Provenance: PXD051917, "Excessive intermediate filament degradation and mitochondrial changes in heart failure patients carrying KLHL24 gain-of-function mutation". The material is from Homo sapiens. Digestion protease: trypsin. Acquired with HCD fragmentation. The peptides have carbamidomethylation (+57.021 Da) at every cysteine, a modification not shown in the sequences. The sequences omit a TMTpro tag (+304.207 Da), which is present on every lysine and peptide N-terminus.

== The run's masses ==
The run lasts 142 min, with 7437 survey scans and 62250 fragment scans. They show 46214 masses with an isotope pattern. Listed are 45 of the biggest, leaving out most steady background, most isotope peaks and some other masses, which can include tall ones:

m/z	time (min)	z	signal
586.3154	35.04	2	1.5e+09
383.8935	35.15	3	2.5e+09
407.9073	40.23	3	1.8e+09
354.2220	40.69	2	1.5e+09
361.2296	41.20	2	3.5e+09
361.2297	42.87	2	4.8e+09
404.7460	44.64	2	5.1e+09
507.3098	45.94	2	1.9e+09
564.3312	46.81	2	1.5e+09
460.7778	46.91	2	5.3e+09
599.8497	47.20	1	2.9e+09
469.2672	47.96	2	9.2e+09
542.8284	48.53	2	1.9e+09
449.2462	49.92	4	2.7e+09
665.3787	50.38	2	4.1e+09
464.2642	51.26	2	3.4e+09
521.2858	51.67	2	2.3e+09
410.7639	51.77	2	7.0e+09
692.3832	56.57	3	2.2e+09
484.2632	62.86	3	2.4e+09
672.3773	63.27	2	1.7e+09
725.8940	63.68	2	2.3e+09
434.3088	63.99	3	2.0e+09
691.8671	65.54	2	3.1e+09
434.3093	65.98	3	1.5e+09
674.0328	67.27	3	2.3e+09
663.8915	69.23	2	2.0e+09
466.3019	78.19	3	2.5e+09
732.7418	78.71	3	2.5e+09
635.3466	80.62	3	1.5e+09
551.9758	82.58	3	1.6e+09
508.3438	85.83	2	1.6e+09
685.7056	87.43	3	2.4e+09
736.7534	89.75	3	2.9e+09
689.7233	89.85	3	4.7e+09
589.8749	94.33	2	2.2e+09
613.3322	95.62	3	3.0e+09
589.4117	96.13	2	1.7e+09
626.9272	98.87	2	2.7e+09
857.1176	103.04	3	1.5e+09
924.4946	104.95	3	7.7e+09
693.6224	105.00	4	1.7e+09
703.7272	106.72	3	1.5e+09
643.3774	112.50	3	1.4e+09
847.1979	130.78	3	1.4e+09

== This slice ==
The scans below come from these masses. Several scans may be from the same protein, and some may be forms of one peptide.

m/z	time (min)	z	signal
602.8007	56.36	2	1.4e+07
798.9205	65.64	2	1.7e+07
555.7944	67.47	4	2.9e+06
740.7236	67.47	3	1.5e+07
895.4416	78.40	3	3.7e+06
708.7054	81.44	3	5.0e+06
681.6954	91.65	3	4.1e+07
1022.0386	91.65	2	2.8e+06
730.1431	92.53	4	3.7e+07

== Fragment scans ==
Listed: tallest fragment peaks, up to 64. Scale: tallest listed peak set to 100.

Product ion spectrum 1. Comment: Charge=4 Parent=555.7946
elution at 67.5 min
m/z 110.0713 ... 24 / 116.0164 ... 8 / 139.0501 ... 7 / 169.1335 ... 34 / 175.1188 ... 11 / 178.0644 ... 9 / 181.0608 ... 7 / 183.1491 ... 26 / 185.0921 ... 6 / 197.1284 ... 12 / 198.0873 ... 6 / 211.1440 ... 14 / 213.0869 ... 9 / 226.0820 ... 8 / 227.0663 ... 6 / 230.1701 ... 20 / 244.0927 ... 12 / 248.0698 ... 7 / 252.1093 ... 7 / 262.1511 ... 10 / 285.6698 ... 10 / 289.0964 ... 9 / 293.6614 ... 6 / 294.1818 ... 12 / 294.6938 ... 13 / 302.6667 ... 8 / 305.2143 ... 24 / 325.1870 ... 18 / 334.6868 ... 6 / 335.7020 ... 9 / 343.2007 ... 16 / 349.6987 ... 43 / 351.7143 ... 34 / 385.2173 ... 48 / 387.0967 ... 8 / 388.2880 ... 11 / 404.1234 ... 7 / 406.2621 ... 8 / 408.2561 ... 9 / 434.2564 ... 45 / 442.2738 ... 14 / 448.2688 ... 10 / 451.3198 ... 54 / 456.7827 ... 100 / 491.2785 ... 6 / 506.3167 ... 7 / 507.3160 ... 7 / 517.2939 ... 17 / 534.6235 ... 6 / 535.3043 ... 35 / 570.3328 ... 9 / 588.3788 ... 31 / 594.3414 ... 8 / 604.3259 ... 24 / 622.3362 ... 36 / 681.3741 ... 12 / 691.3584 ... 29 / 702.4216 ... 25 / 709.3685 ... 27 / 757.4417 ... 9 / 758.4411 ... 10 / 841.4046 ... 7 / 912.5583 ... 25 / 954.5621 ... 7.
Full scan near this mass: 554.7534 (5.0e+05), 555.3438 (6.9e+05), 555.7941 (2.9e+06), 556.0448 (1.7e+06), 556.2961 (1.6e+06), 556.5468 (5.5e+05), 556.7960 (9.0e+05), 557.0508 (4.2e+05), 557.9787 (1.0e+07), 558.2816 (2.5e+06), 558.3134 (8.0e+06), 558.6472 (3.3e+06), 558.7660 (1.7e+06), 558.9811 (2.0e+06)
First choice: ETSSCQDPVPINHK
Confidence: near certain, 99%
From: A-kinase anchor protein SPHKAP (SPHKAP, Q2M3C7)
Assignments:
m/z 110.0713 ... 24 [immonium H] / 116.0164 ... 8 [unknown] / 139.0501 ... 7 [unknown] / 169.1335 ... 34 [PV-CO internal] / 175.1188 ... 11 [unknown] / 178.0644 ... 9 [unknown] / 181.0608 ... 7 [unknown] / 183.1491 ... 26 [PI-CO internal] / 185.0921 ... 6 [DP-CO internal] / 197.1284 ... 12 [PV internal] / 198.0873 ... 6 [unknown] / 211.1440 ... 14 [PI internal] / 213.0869 ... 9 [DP internal] / 226.0820 ... 8 [unknown] / 227.0663 ... 6 [unknown] / 230.1701 ... 20 [unknown] / 244.0927 ... 12 [QD internal] / 248.0698 ... 7 [SC internal] / 252.1093 ... 7 [NH internal] / 262.1511 ... 10 [unknown] / 285.6698 ... 10 [unknown] / 289.0964 ... 9 [CQ internal] / 293.6614 ... 6 [unknown] / 294.1818 ... 12 [PVP internal] / 294.6938 ... 13 [y2++] / 302.6667 ... 8 [unknown] / 305.2143 ... 24 [cleaved tag] / 325.1870 ... 18 [PIN internal] / 334.6868 ... 6 [unknown] / 335.7020 ... 9 [unknown] / 343.2007 ... 16 [y3-NH3++] / 349.6987 ... 43 [unknown] / 351.7143 ... 34 [y3++] / 385.2173 ... 48 [unknown] / 387.0967 ... 8 [unknown] / 388.2880 ... 11 [unknown] / 404.1234 ... 7 [CQD internal] / 406.2621 ... 8 [a1] / 408.2561 ... 9 [y4++] / 434.2564 ... 45 [b1] / 442.2738 ... 14 [unknown] / 448.2688 ... 10 [y5-NH3++] / 451.3198 ... 54 [y1] / 456.7827 ... 100 [y5++] / 491.2785 ... 6 [unknown] / 506.3167 ... 7 [y6++] / 507.3160 ... 7 [unknown] / 517.2939 ... 17 [b2-H2O] / 534.6235 ... 6 [unknown] / 535.3043 ... 35 [b2] / 570.3328 ... 9 [unknown] / 588.3788 ... 31 [y2] / 594.3414 ... 8 [a3] / 604.3259 ... 24 [b3-H2O] / 622.3362 ... 36 [b3] / 681.3741 ... 12 [a4] / 691.3584 ... 29 [b4-H2O] / 702.4216 ... 25 [y3] / 709.3685 ... 27 [b4] / 757.4417 ... 9 [unknown] / 758.4411 ... 10 [unknown] / 841.4046 ... 7 [unknown] / 912.5583 ... 25 [y5] / 954.5621 ... 7 [unknown].

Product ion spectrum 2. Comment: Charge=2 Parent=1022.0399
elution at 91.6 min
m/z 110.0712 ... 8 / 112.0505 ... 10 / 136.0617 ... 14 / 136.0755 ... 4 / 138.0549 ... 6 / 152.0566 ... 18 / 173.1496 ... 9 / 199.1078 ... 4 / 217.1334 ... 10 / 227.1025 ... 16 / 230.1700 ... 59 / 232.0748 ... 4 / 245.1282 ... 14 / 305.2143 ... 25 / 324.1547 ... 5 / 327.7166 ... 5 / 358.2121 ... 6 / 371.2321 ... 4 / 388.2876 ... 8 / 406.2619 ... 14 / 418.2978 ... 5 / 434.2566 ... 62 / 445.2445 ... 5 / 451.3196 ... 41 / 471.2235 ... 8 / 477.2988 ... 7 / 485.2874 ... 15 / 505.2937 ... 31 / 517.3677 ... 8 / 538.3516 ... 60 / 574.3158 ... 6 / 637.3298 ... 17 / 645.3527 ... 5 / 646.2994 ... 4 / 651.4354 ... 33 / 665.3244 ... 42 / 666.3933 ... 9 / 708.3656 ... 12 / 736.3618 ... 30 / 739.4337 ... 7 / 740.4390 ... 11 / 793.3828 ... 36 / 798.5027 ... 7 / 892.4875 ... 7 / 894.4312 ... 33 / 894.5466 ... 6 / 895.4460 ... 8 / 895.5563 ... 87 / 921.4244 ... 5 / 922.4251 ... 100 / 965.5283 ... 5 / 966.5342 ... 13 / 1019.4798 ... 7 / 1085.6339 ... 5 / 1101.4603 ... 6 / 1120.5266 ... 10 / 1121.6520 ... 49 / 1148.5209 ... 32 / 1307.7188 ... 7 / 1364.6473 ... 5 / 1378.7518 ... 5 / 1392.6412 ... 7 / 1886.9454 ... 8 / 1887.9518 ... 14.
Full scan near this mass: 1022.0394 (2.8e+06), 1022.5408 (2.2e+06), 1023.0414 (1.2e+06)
First choice: EACAGEPEPFLSK
Confidence: near certain, 99%
From: A-kinase anchor protein SPHKAP (SPHKAP, Q2M3C7)
Assignments:
m/z 110.0712 ... 8 [unknown] / 112.0505 ... 10 [unknown] / 136.0617 ... 14 [unknown] / 136.0755 ... 4 [unknown] / 138.0549 ... 6 [unknown] / 152.0566 ... 18 [unknown] / 173.1496 ... 9 [unknown] / 199.1078 ... 4 [EP-CO internal] / 217.1334 ... 10 [PF-CO internal] / 227.1025 ... 16 [EP internal] / 230.1700 ... 59 [unknown] / 232.0748 ... 4 [AC internal] / 245.1282 ... 14 [PF internal] / 305.2143 ... 25 [cleaved tag] / 324.1547 ... 5 [PEP internal] / 327.7166 ... 5 [unknown] / 358.2121 ... 6 [PFL internal] / 371.2321 ... 4 [unknown] / 388.2876 ... 8 [unknown] / 406.2619 ... 14 [a1] / 418.2978 ... 5 [unknown] / 434.2566 ... 62 [b1] / 445.2445 ... 5 [PFLS internal] / 451.3196 ... 41 [y1] / 471.2235 ... 8 [PEPF internal] / 477.2988 ... 7 [a2] / 485.2874 ... 15 [unknown] / 505.2937 ... 31 [b2] / 517.3677 ... 8 [unknown] / 538.3516 ... 60 [y2] / 574.3158 ... 6 [unknown] / 637.3298 ... 17 [a3] / 645.3527 ... 5 [y9-H2O++] / 646.2994 ... 4 [unknown] / 651.4354 ... 33 [y3] / 665.3244 ... 42 [b3] / 666.3933 ... 9 [unknown] / 708.3656 ... 12 [a4] / 736.3618 ... 30 [b4] / 739.4337 ... 7 [unknown] / 740.4390 ... 11 [unknown] / 793.3828 ... 36 [b5] / 798.5027 ... 7 [y4] / 892.4875 ... 7 [unknown] / 894.4312 ... 33 [a6] / 894.5466 ... 6 [unknown] / 895.4460 ... 8 [unknown] / 895.5563 ... 87 [y5] / 921.4244 ... 5 [unknown] / 922.4251 ... 100 [b6] / 965.5283 ... 5 [unknown] / 966.5342 ... 13 [unknown] / 1019.4798 ... 7 [b7] / 1085.6339 ... 5 [unknown] / 1101.4603 ... 6 [unknown] / 1120.5266 ... 10 [a8] / 1121.6520 ... 49 [y7] / 1148.5209 ... 32 [b8] / 1307.7188 ... 7 [y9] / 1364.6473 ... 5 [a10] / 1378.7518 ... 5 [y10] / 1392.6412 ... 7 [b10] / 1886.9454 ... 8 [unknown] / 1887.9518 ... 14 [unknown].

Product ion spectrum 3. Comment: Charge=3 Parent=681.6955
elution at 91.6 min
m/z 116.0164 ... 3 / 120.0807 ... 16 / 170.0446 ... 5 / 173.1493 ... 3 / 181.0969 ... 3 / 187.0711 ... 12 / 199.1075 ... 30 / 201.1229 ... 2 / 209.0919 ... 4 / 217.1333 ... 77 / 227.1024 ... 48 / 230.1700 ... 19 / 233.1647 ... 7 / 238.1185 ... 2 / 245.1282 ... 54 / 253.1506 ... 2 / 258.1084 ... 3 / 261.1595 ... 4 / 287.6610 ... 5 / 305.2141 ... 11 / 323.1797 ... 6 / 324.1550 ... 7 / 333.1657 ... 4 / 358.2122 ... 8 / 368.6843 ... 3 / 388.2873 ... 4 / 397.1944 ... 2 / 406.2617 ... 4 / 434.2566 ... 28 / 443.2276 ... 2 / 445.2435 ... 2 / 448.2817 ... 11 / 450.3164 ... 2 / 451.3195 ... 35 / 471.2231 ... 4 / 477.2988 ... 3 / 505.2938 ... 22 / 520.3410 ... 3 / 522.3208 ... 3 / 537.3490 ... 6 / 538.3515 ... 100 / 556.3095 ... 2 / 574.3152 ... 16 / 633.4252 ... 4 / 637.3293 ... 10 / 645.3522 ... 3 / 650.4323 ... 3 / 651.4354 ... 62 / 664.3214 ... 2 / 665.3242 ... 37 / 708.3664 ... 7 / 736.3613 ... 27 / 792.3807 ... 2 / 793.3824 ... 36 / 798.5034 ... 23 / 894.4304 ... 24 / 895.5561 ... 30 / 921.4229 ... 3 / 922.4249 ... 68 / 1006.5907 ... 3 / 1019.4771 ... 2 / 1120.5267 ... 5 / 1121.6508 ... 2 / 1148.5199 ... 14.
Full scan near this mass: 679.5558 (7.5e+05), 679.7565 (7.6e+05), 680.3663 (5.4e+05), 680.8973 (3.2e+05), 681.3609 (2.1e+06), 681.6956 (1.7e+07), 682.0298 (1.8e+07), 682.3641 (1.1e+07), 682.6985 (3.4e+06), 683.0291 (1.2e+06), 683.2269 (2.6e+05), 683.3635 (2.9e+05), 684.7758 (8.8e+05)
Same neutral mass as scan 2, in a different charge state and at about the same time. The peaks in common include scan 2's b7, b8, y1, y2, y3, y4, y5 and y7.
First choice: EACAGEPEPFLSK
Confidence: near certain, 99%
From: A-kinase anchor protein SPHKAP (SPHKAP, Q2M3C7)
Assignments:
m/z 116.0164 ... 3 [unknown] / 120.0807 ... 16 [immonium F] / 170.0446 ... 5 [unknown] / 173.1493 ... 3 [unknown] / 181.0969 ... 3 [unknown] / 187.0711 ... 12 [GE internal] / 199.1075 ... 30 [EP-CO internal] / 201.1229 ... 2 [LS internal] / 209.0919 ... 4 [EP-H2O internal] / 217.1333 ... 77 [PF-CO internal] / 227.1024 ... 48 [EP internal] / 230.1700 ... 19 [unknown] / 233.1647 ... 7 [FL-CO internal] / 238.1185 ... 2 [unknown] / 245.1282 ... 54 [PF internal] / 253.1506 ... 2 [unknown] / 258.1084 ... 3 [AGE internal] / 261.1595 ... 4 [FL internal] / 287.6610 ... 5 [unknown] / 305.2141 ... 11 [cleaved tag] / 323.1797 ... 6 [unknown] / 324.1550 ... 7 [PEP internal] / 333.1657 ... 4 [unknown] / 358.2122 ... 8 [PFL internal] / 368.6843 ... 3 [unknown] / 388.2873 ... 4 [unknown] / 397.1944 ... 2 [unknown] / 406.2617 ... 4 [a1] / 434.2566 ... 28 [b1] / 443.2276 ... 2 [unknown] / 445.2435 ... 2 [PFLS internal] / 448.2817 ... 11 [y5++] / 450.3164 ... 2 [unknown] / 451.3195 ... 35 [y1] / 471.2231 ... 4 [PEPF internal] / 477.2988 ... 3 [a2] / 505.2938 ... 22 [b2] / 520.3410 ... 3 [y2-H2O] / 522.3208 ... 3 [unknown] / 537.3490 ... 6 [unknown] / 538.3515 ... 100 [y2] / 556.3095 ... 2 [unknown] / 574.3152 ... 16 [unknown] / 633.4252 ... 4 [y3-H2O] / 637.3293 ... 10 [a3] / 645.3522 ... 3 [y9-H2O++] / 650.4323 ... 3 [unknown] / 651.4354 ... 62 [y3] / 664.3214 ... 2 [unknown] / 665.3242 ... 37 [b3] / 708.3664 ... 7 [a4] / 736.3613 ... 27 [b4] / 792.3807 ... 2 [unknown] / 793.3824 ... 36 [b5] / 798.5034 ... 23 [y4] / 894.4304 ... 24 [a6] / 895.5561 ... 30 [y5] / 921.4229 ... 3 [unknown] / 922.4249 ... 68 [b6] / 1006.5907 ... 3 [y6-H2O] / 1019.4771 ... 2 [b7] / 1120.5267 ... 5 [a8] / 1121.6508 ... 2 [y7] / 1148.5199 ... 14 [b8].

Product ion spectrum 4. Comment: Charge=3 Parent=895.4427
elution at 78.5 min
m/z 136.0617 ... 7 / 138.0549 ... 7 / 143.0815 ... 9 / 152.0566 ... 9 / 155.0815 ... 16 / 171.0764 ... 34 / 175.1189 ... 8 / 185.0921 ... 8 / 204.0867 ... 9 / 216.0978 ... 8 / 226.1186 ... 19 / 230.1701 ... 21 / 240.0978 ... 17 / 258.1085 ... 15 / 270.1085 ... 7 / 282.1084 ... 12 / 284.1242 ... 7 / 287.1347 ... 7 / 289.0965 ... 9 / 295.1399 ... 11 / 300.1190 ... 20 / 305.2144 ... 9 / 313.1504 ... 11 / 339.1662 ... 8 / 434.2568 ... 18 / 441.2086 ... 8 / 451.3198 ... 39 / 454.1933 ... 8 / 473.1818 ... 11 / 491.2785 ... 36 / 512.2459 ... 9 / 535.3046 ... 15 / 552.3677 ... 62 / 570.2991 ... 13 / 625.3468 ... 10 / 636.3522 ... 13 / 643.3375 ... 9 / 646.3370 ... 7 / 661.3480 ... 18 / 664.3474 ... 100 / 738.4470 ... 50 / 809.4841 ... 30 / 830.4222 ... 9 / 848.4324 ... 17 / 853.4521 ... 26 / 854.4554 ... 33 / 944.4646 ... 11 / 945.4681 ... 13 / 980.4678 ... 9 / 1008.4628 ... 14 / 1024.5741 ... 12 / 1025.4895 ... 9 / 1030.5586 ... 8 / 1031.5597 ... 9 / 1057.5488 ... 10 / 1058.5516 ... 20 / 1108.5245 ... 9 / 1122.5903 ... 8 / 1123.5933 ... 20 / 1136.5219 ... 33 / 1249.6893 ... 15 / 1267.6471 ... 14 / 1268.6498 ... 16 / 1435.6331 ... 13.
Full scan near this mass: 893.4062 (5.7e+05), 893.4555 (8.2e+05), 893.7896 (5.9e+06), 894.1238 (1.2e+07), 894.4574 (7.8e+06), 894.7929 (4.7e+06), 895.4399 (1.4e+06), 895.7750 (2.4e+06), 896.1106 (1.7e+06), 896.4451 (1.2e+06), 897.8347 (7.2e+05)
First choice: ETEPSCQPSDPGASQAWTK
Confidence: near certain, 99%
From: A-kinase anchor protein SPHKAP (SPHKAP, Q2M3C7)
Assignments:
m/z 136.0617 ... 7 [unknown] / 138.0549 ... 7 [unknown] / 143.0815 ... 9 [unknown] / 152.0566 ... 9 [unknown] / 155.0815 ... 16 [PG internal] / 171.0764 ... 34 [unknown] / 175.1189 ... 8 [unknown] / 185.0921 ... 8 [PS internal] / 204.0867 ... 9 [unknown] / 216.0978 ... 8 [SQ internal] / 226.1186 ... 19 [QP internal] / 230.1701 ... 21 [unknown] / 240.0978 ... 17 [unknown] / 258.1085 ... 15 [unknown] / 270.1085 ... 7 [DPG internal] / 282.1084 ... 12 [PSD-H2O internal] / 284.1242 ... 7 [unknown] / 287.1347 ... 7 [ASQ internal] / 289.0965 ... 9 [CQ internal] / 295.1399 ... 11 [QPS-H2O internal] / 300.1190 ... 20 [PSD internal] / 305.2144 ... 9 [cleaved tag] / 313.1504 ... 11 [QPS internal] / 339.1662 ... 8 [unknown] / 434.2568 ... 18 [b1] / 441.2086 ... 8 [PGASQ internal] / 451.3198 ... 39 [y1] / 454.1933 ... 8 [PSDPG internal] / 473.1818 ... 11 [PSCQ internal] / 491.2785 ... 36 [unknown] / 512.2459 ... 9 [PGASQA internal] / 535.3046 ... 15 [b2] / 552.3677 ... 62 [y2] / 570.2991 ... 13 [unknown] / 625.3468 ... 10 [y9++] / 636.3522 ... 13 [a3] / 643.3375 ... 9 [unknown] / 646.3370 ... 7 [b3-H2O] / 661.3480 ... 18 [unknown] / 664.3474 ... 100 [b3] / 738.4470 ... 50 [y3] / 809.4841 ... 30 [y4] / 830.4222 ... 9 [b5-H2O] / 848.4324 ... 17 [b5] / 853.4521 ... 26 [unknown] / 854.4554 ... 33 [unknown] / 944.4646 ... 11 [unknown] / 945.4681 ... 13 [unknown] / 980.4678 ... 9 [a6] / 1008.4628 ... 14 [b6] / 1024.5741 ... 12 [y6] / 1025.4895 ... 9 [unknown] / 1030.5586 ... 8 [unknown] / 1031.5597 ... 9 [unknown] / 1057.5488 ... 10 [unknown] / 1058.5516 ... 20 [unknown] / 1108.5245 ... 9 [a7] / 1122.5903 ... 8 [unknown] / 1123.5933 ... 20 [unknown] / 1136.5219 ... 33 [b7] / 1249.6893 ... 15 [y9] / 1267.6471 ... 14 [unknown] / 1268.6498 ... 16 [unknown] / 1435.6331 ... 13 [b10].

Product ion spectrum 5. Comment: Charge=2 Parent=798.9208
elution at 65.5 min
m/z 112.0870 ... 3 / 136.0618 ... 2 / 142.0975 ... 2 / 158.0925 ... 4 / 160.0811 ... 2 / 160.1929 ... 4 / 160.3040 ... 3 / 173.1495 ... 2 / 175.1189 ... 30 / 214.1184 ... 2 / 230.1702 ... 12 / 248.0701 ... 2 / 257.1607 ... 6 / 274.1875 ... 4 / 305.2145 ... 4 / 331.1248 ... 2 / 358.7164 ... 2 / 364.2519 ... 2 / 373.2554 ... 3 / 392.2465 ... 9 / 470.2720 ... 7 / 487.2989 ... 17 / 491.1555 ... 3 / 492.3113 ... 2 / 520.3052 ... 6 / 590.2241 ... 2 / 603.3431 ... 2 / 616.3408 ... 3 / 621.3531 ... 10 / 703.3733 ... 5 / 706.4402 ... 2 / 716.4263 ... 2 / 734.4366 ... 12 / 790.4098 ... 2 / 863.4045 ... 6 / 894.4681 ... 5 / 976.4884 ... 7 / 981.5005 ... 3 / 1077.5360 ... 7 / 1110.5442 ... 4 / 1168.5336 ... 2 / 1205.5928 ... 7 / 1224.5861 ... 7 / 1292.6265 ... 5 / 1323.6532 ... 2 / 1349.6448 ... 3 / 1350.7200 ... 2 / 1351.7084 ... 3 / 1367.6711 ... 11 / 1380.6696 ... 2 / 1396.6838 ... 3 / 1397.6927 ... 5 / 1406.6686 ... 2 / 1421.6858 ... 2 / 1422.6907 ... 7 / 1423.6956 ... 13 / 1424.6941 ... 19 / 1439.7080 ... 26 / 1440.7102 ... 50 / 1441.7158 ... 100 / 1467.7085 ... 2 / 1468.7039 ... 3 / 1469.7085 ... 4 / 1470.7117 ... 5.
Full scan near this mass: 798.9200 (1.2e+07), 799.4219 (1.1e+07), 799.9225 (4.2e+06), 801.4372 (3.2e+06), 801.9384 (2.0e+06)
First choice: SQTLCSENVVR
Confidence: near certain, 99%
From: A-kinase anchor protein SPHKAP (SPHKAP, Q2M3C7)
Assignments:
m/z 112.0870 ... 3 [immonium R-NH3] / 136.0618 ... 2 [unknown] / 142.0975 ... 2 [unknown] / 158.0925 ... 4 [y1-NH3] / 160.0811 ... 2 [unknown] / 160.1929 ... 4 [unknown] / 160.3040 ... 3 [unknown] / 173.1495 ... 2 [unknown] / 175.1189 ... 30 [y1] / 214.1184 ... 2 [unknown] / 230.1702 ... 12 [unknown] / 248.0701 ... 2 [unknown] / 257.1607 ... 6 [y2-NH3] / 274.1875 ... 4 [y2] / 305.2145 ... 4 [cleaved tag] / 331.1248 ... 2 [SEN internal] / 358.7164 ... 2 [unknown] / 364.2519 ... 2 [a1] / 373.2554 ... 3 [y3] / 392.2465 ... 9 [b1] / 470.2720 ... 7 [y4-NH3] / 487.2989 ... 17 [y4] / 491.1555 ... 3 [CSEN internal] / 492.3113 ... 2 [a2] / 520.3052 ... 6 [b2] / 590.2241 ... 2 [unknown] / 603.3431 ... 2 [b3-H2O] / 616.3408 ... 3 [y5] / 621.3531 ... 10 [b3] / 703.3733 ... 5 [y6] / 706.4402 ... 2 [a4] / 716.4263 ... 2 [b4-H2O] / 734.4366 ... 12 [b4] / 790.4098 ... 2 [prec-NH3++] / 863.4045 ... 6 [y7] / 894.4681 ... 5 [b5] / 976.4884 ... 7 [y8] / 981.5005 ... 3 [b6] / 1077.5360 ... 7 [y9] / 1110.5442 ... 4 [b7] / 1168.5336 ... 2 [unknown] / 1205.5928 ... 7 [y10] / 1224.5861 ... 7 [b8] / 1292.6265 ... 5 [unknown] / 1323.6532 ... 2 [b9] / 1349.6448 ... 3 [unknown] / 1350.7200 ... 2 [unknown] / 1351.7084 ... 3 [unknown] / 1367.6711 ... 11 [unknown] / 1380.6696 ... 2 [unknown] / 1396.6838 ... 3 [unknown] / 1397.6927 ... 5 [unknown] / 1406.6686 ... 2 [unknown] / 1421.6858 ... 2 [unknown] / 1422.6907 ... 7 [unknown] / 1423.6956 ... 13 [unknown] / 1424.6941 ... 19 [unknown] / 1439.7080 ... 26 [unknown] / 1440.7102 ... 50 [unknown] / 1441.7158 ... 100 [unknown] / 1467.7085 ... 2 [unknown] / 1468.7039 ... 3 [unknown] / 1469.7085 ... 4 [unknown] / 1470.7117 ... 5 [unknown].

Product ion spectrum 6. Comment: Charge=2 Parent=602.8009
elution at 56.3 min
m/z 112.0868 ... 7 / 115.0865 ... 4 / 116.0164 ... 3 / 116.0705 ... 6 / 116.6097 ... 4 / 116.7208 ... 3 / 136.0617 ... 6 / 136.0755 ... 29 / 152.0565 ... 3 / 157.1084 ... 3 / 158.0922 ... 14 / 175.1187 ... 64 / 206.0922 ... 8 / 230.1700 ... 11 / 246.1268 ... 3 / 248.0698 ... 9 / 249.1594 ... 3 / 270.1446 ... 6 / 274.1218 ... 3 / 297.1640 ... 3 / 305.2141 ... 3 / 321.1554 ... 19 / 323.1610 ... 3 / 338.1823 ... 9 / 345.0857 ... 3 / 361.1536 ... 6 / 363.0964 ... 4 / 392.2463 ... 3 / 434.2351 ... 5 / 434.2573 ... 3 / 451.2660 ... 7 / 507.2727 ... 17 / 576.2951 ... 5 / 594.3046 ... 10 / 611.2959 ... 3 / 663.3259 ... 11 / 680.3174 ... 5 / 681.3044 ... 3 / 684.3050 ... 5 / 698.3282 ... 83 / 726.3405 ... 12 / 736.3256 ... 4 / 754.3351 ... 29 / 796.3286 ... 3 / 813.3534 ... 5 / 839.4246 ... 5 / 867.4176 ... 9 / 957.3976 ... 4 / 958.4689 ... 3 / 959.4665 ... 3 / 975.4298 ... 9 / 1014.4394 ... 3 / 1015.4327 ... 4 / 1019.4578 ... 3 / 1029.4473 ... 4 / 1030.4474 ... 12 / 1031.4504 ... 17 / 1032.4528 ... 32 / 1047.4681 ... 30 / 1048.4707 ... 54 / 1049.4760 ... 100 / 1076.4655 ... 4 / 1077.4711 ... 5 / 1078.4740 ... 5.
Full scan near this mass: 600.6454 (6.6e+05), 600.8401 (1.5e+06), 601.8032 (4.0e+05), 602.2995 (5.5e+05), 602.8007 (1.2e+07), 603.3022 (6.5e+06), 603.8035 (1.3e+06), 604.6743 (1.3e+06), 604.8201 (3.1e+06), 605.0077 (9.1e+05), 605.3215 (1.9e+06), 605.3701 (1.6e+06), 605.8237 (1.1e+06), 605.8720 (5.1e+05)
First choice: SDSCLYR
Confidence: near certain, 99%
From: A-kinase anchor protein SPHKAP (SPHKAP, Q2M3C7)
Assignments:
m/z 112.0868 ... 7 [immonium R-NH3] / 115.0865 ... 4 [unknown] / 116.0164 ... 3 [unknown] / 116.0705 ... 6 [unknown] / 116.6097 ... 4 [unknown] / 116.7208 ... 3 [unknown] / 136.0617 ... 6 [unknown] / 136.0755 ... 29 [immonium Y] / 152.0565 ... 3 [unknown] / 157.1084 ... 3 [y1-H2O] / 158.0922 ... 14 [y1-NH3] / 175.1187 ... 64 [y1] / 206.0922 ... 8 [unknown] / 230.1700 ... 11 [unknown] / 246.1268 ... 3 [CL-CO internal] / 248.0698 ... 9 [SC internal] / 249.1594 ... 3 [unknown] / 270.1446 ... 6 [unknown] / 274.1218 ... 3 [CL internal] / 297.1640 ... 3 [unknown] / 305.2141 ... 3 [cleaved tag] / 321.1554 ... 19 [y2-NH3] / 323.1610 ... 3 [unknown] / 338.1823 ... 9 [y2] / 345.0857 ... 3 [DSC-H2O internal] / 361.1536 ... 6 [SCL internal] / 363.0964 ... 4 [DSC internal] / 392.2463 ... 3 [b1] / 434.2351 ... 5 [y3-NH3] / 434.2573 ... 3 [unknown] / 451.2660 ... 7 [y3] / 507.2727 ... 17 [b2] / 576.2951 ... 5 [b3-H2O] / 594.3046 ... 10 [b3] / 611.2959 ... 3 [y4] / 663.3259 ... 11 [unknown] / 680.3174 ... 5 [y5-H2O] / 681.3044 ... 3 [y5-NH3] / 684.3050 ... 5 [unknown] / 698.3282 ... 83 [y5] / 726.3405 ... 12 [a4] / 736.3256 ... 4 [b4-H2O] / 754.3351 ... 29 [b4] / 796.3286 ... 3 [y6-NH3] / 813.3534 ... 5 [y6] / 839.4246 ... 5 [a5] / 867.4176 ... 9 [b5] / 957.3976 ... 4 [unknown] / 958.4689 ... 3 [unknown] / 959.4665 ... 3 [unknown] / 975.4298 ... 9 [unknown] / 1014.4394 ... 3 [unknown] / 1015.4327 ... 4 [unknown] / 1019.4578 ... 3 [unknown] / 1029.4473 ... 4 [unknown] / 1030.4474 ... 12 [unknown] / 1031.4504 ... 17 [unknown] / 1032.4528 ... 32 [unknown] / 1047.4681 ... 30 [unknown] / 1048.4707 ... 54 [unknown] / 1049.4760 ... 100 [unknown] / 1076.4655 ... 4 [unknown] / 1077.4711 ... 5 [unknown] / 1078.4740 ... 5 [unknown].

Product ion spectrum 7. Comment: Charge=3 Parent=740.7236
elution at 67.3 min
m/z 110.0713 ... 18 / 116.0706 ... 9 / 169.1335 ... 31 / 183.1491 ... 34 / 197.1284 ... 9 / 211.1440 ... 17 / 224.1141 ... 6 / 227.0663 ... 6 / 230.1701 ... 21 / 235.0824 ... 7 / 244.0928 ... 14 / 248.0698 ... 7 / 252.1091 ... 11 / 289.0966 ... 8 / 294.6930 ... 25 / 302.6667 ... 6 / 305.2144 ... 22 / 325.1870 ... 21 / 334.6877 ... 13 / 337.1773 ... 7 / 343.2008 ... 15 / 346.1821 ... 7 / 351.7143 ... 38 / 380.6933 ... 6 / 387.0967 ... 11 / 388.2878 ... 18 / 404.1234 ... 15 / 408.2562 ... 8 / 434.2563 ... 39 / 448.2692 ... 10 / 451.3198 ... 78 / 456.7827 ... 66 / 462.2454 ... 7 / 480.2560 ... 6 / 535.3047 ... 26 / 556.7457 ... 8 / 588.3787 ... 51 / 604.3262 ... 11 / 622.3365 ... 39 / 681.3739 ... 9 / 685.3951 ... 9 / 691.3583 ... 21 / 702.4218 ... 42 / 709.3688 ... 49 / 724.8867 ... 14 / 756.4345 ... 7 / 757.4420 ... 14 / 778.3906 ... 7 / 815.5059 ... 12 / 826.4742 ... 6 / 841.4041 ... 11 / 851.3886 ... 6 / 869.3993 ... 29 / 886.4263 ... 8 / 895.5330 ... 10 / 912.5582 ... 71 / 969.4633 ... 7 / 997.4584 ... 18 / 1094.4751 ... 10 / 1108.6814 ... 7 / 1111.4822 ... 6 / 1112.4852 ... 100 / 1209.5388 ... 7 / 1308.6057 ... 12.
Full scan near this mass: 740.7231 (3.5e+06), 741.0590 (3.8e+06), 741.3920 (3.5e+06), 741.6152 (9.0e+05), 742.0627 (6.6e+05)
Same neutral mass as scan 1, at another charge and at about the same time. Recurring here: scan 1's y1, y2, y2++, y3, y3++, y4++, y5 and y5++.
First choice: ETSSCQDPVPINHK
Confidence: near certain, 99%
From: A-kinase anchor protein SPHKAP (SPHKAP, Q2M3C7)
Assignments:
m/z 110.0713 ... 18 [immonium H] / 116.0706 ... 9 [unknown] / 169.1335 ... 31 [PV-CO internal] / 183.1491 ... 34 [PI-CO internal] / 197.1284 ... 9 [PV internal] / 211.1440 ... 17 [PI internal] / 224.1141 ... 6 [NH-CO internal] / 227.0663 ... 6 [unknown] / 230.1701 ... 21 [unknown] / 235.0824 ... 7 [unknown] / 244.0928 ... 14 [QD internal] / 248.0698 ... 7 [SC internal] / 252.1091 ... 11 [NH internal] / 289.0966 ... 8 [CQ internal] / 294.6930 ... 25 [y2++] / 302.6667 ... 6 [unknown] / 305.2144 ... 22 [cleaved tag] / 325.1870 ... 21 [PIN internal] / 334.6877 ... 13 [unknown] / 337.1773 ... 7 [unknown] / 343.2008 ... 15 [y3-NH3++] / 346.1821 ... 7 [unknown] / 351.7143 ... 38 [y3++] / 380.6933 ... 6 [unknown] / 387.0967 ... 11 [unknown] / 388.2878 ... 18 [unknown] / 404.1234 ... 15 [CQD internal] / 408.2562 ... 8 [y4++] / 434.2563 ... 39 [b1] / 448.2692 ... 10 [y5-NH3++] / 451.3198 ... 78 [y1] / 456.7827 ... 66 [y5++] / 462.2454 ... 7 [PINH internal] / 480.2560 ... 6 [unknown] / 535.3047 ... 26 [b2] / 556.7457 ... 8 [unknown] / 588.3787 ... 51 [y2] / 604.3262 ... 11 [b3-H2O] / 622.3365 ... 39 [b3] / 681.3739 ... 9 [a4] / 685.3951 ... 9 [y3-NH3] / 691.3583 ... 21 [b4-H2O] / 702.4218 ... 42 [y3] / 709.3688 ... 49 [b4] / 724.8867 ... 14 [unknown] / 756.4345 ... 7 [unknown] / 757.4420 ... 14 [unknown] / 778.3906 ... 7 [unknown] / 815.5059 ... 12 [y4] / 826.4742 ... 6 [unknown] / 841.4041 ... 11 [a5] / 851.3886 ... 6 [b5-H2O] / 869.3993 ... 29 [b5] / 886.4263 ... 8 [unknown] / 895.5330 ... 10 [y5-NH3] / 912.5582 ... 71 [y5] / 969.4633 ... 7 [a6] / 997.4584 ... 18 [b6] / 1094.4751 ... 10 [b7-H2O] / 1108.6814 ... 7 [y7] / 1111.4822 ... 6 [unknown] / 1112.4852 ... 100 [b7] / 1209.5388 ... 7 [b8] / 1308.6057 ... 12 [b9].

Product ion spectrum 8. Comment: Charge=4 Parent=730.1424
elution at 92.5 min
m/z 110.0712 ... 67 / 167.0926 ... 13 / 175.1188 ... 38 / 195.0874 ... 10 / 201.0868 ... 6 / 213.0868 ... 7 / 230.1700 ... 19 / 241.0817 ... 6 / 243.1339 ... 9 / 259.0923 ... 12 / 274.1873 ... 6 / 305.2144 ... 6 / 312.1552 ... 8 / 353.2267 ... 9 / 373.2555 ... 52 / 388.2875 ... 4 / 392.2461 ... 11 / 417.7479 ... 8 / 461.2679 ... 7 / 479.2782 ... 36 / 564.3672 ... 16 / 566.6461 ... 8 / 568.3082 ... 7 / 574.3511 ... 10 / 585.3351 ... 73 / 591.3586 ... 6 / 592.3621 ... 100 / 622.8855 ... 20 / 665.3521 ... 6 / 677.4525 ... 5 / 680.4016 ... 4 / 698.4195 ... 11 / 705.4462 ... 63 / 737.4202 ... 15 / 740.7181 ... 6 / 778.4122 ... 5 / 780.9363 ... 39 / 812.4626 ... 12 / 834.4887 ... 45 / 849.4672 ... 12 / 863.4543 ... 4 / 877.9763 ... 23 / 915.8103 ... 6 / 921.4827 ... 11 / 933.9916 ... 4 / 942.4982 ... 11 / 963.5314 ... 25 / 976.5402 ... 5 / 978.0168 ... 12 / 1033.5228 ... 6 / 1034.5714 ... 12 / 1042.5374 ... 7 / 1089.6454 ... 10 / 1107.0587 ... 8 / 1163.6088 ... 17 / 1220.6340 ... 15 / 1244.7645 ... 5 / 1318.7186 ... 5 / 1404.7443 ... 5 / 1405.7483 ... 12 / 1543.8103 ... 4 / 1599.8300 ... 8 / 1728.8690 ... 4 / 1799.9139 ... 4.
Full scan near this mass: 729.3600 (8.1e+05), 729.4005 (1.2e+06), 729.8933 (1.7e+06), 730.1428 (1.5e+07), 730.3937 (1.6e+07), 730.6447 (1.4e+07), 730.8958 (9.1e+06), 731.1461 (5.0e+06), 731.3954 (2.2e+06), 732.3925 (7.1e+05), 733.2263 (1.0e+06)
First choice: SSLLEEAEGHSNDKNIPDVVR
Confidence: near certain, 99%
From: A-kinase anchor protein SPHKAP (SPHKAP, Q2M3C7)
Assignments:
m/z 110.0712 ... 67 [immonium H] / 167.0926 ... 13 [GH-CO internal] / 175.1188 ... 38 [y1] / 195.0874 ... 10 [GH internal] / 201.0868 ... 6 [EA internal] / 213.0868 ... 7 [PD internal] / 230.1700 ... 19 [unknown] / 241.0817 ... 6 [EE-H2O internal] / 243.1339 ... 9 [LE internal] / 259.0923 ... 12 [EE internal] / 274.1873 ... 6 [y2] / 305.2144 ... 6 [cleaved tag] / 312.1552 ... 8 [PDV internal] / 353.2267 ... 9 [unknown] / 373.2555 ... 52 [y3] / 388.2875 ... 4 [unknown] / 392.2461 ... 11 [b1] / 417.7479 ... 8 [unknown] / 461.2679 ... 7 [b2-H2O] / 479.2782 ... 36 [b2] / 564.3672 ... 16 [a3] / 566.6461 ... 8 [y12+++] / 568.3082 ... 7 [y5-NH3] / 574.3511 ... 10 [b3-H2O] / 585.3351 ... 73 [y5] / 591.3586 ... 6 [unknown] / 592.3621 ... 100 [b3] / 622.8855 ... 20 [y8++] / 665.3521 ... 6 [unknown] / 677.4525 ... 5 [a4] / 680.4016 ... 4 [y9++] / 698.4195 ... 11 [y6] / 705.4462 ... 63 [b4] / 737.4202 ... 15 [y10++] / 740.7181 ... 6 [b15+++] / 778.4122 ... 5 [b16+++] / 780.9363 ... 39 [y11++] / 812.4626 ... 12 [y7] / 834.4887 ... 45 [b5] / 849.4672 ... 12 [y12++] / 863.4543 ... 4 [unknown] / 877.9763 ... 23 [y13++] / 915.8103 ... 6 [unknown] / 921.4827 ... 11 [unknown] / 933.9916 ... 4 [y14-NH3++] / 942.4982 ... 11 [y14++] / 963.5314 ... 25 [b6] / 976.5402 ... 5 [unknown] / 978.0168 ... 12 [y15++] / 1033.5228 ... 6 [y16-H2O++] / 1034.5714 ... 12 [b7] / 1042.5374 ... 7 [y16++] / 1089.6454 ... 10 [unknown] / 1107.0587 ... 8 [y17++] / 1163.6088 ... 17 [b8] / 1220.6340 ... 15 [b9] / 1244.7645 ... 5 [y8] / 1318.7186 ... 5 [unknown] / 1404.7443 ... 5 [unknown] / 1405.7483 ... 12 [unknown] / 1543.8103 ... 4 [unknown] / 1599.8300 ... 8 [unknown] / 1728.8690 ... 4 [unknown] / 1799.9139 ... 4 [unknown].

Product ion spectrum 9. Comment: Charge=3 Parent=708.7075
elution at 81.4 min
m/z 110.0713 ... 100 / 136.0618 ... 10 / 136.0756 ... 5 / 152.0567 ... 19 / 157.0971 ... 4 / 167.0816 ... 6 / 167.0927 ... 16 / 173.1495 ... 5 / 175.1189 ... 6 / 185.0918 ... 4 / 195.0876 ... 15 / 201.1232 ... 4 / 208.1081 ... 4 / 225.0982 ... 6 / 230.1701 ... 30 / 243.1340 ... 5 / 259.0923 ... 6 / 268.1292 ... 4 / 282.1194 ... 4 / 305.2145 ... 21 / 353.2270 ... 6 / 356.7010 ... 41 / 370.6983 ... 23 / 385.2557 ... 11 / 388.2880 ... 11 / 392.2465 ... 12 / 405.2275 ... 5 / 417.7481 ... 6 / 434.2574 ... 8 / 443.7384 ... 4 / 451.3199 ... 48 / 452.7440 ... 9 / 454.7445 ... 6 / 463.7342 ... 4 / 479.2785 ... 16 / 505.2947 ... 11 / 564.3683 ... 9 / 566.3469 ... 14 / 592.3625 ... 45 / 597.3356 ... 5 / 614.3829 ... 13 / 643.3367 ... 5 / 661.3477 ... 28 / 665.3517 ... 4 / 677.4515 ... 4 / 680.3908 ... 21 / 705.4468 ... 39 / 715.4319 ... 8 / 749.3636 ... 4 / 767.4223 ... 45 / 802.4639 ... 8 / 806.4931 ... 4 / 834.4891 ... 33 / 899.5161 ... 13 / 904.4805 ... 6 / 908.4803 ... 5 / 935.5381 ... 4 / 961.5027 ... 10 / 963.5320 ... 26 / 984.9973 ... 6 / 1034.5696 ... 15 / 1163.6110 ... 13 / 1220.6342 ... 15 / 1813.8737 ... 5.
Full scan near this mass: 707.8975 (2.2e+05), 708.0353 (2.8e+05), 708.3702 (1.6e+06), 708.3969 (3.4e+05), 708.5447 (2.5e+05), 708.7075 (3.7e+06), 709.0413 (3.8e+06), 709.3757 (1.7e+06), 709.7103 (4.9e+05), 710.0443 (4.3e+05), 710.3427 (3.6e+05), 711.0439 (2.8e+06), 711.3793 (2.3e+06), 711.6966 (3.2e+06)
Compared with scan 8, this peptide measures about 793.44 Da lighter. Recurring here: scan 8's b2, b3, b4, b5, b6, b7, b8 and b9. Shifted by that mass, divided by the ion's charge: that scan's y8 to 451.3199 (y1 here), y12++ to 452.7440 (y5++ here).
First choice: SSLLEEAEGHSNDK
Confidence: near certain, 99%
From: A-kinase anchor protein SPHKAP (SPHKAP, Q2M3C7)
Assignments:
m/z 110.0713 ... 100 [immonium H] / 136.0618 ... 10 [unknown] / 136.0756 ... 5 [unknown] / 152.0567 ... 19 [unknown] / 157.0971 ... 4 [unknown] / 167.0816 ... 6 [unknown] / 167.0927 ... 16 [GH-CO internal] / 173.1495 ... 5 [unknown] / 175.1189 ... 6 [unknown] / 185.0918 ... 4 [unknown] / 195.0876 ... 15 [GH internal] / 201.1232 ... 4 [SL internal] / 208.1081 ... 4 [unknown] / 225.0982 ... 6 [HS internal] / 230.1701 ... 30 [unknown] / 243.1340 ... 5 [LE internal] / 259.0923 ... 6 [EE internal] / 268.1292 ... 4 [unknown] / 282.1194 ... 4 [GHS internal] / 305.2145 ... 21 [cleaved tag] / 353.2270 ... 6 [unknown] / 356.7010 ... 41 [unknown] / 370.6983 ... 23 [unknown] / 385.2557 ... 11 [unknown] / 388.2880 ... 11 [unknown] / 392.2465 ... 12 [b1] / 405.2275 ... 5 [unknown] / 417.7481 ... 6 [unknown] / 434.2574 ... 8 [unknown] / 443.7384 ... 4 [y5-H2O++] / 451.3199 ... 48 [y1] / 452.7440 ... 9 [y5++] / 454.7445 ... 6 [unknown] / 463.7342 ... 4 [unknown] / 479.2785 ... 16 [b2] / 505.2947 ... 11 [unknown] / 564.3683 ... 9 [a3] / 566.3469 ... 14 [y2] / 592.3625 ... 45 [b3] / 597.3356 ... 5 [unknown] / 614.3829 ... 13 [unknown] / 643.3367 ... 5 [unknown] / 661.3477 ... 28 [unknown] / 665.3517 ... 4 [unknown] / 677.4515 ... 4 [a4] / 680.3908 ... 21 [y3] / 705.4468 ... 39 [b4] / 715.4319 ... 8 [unknown] / 749.3636 ... 4 [unknown] / 767.4223 ... 45 [y4] / 802.4639 ... 8 [unknown] / 806.4931 ... 4 [a5] / 834.4891 ... 33 [b5] / 899.5161 ... 13 [unknown] / 904.4805 ... 6 [y5] / 908.4803 ... 5 [unknown] / 935.5381 ... 4 [a6] / 961.5027 ... 10 [y6] / 963.5320 ... 26 [b6] / 984.9973 ... 6 [unknown] / 1034.5696 ... 15 [b7] / 1163.6110 ... 13 [b8] / 1220.6342 ... 15 [b9] / 1813.8737 ... 5 [unknown].

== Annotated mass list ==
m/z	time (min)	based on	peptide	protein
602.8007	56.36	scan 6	SDSCLYR	SPHKAP
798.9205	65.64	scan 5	SQTLCSENVVR	SPHKAP
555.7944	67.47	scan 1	ETSSCQDPVPINHK	SPHKAP
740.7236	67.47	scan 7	ETSSCQDPVPINHK	SPHKAP
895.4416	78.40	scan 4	ETEPSCQPSDPGASQAWTK	SPHKAP
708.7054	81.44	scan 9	SSLLEEAEGHSNDK	SPHKAP
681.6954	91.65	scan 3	EACAGEPEPFLSK	SPHKAP
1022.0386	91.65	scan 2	EACAGEPEPFLSK	SPHKAP
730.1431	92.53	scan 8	SSLLEEAEGHSNDKNIPDVVR	SPHKAP

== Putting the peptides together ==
- Scans 1, 2, 3, 4, 5, 6, 7, 8 and 9: 7 peptides of A-kinase anchor protein SPHKAP (SPHKAP, Q2M3C7). These scans cover residues 654-664, 746-764, 1288-1294, 1404-1417 and 1437-1470 of its 1700 residues.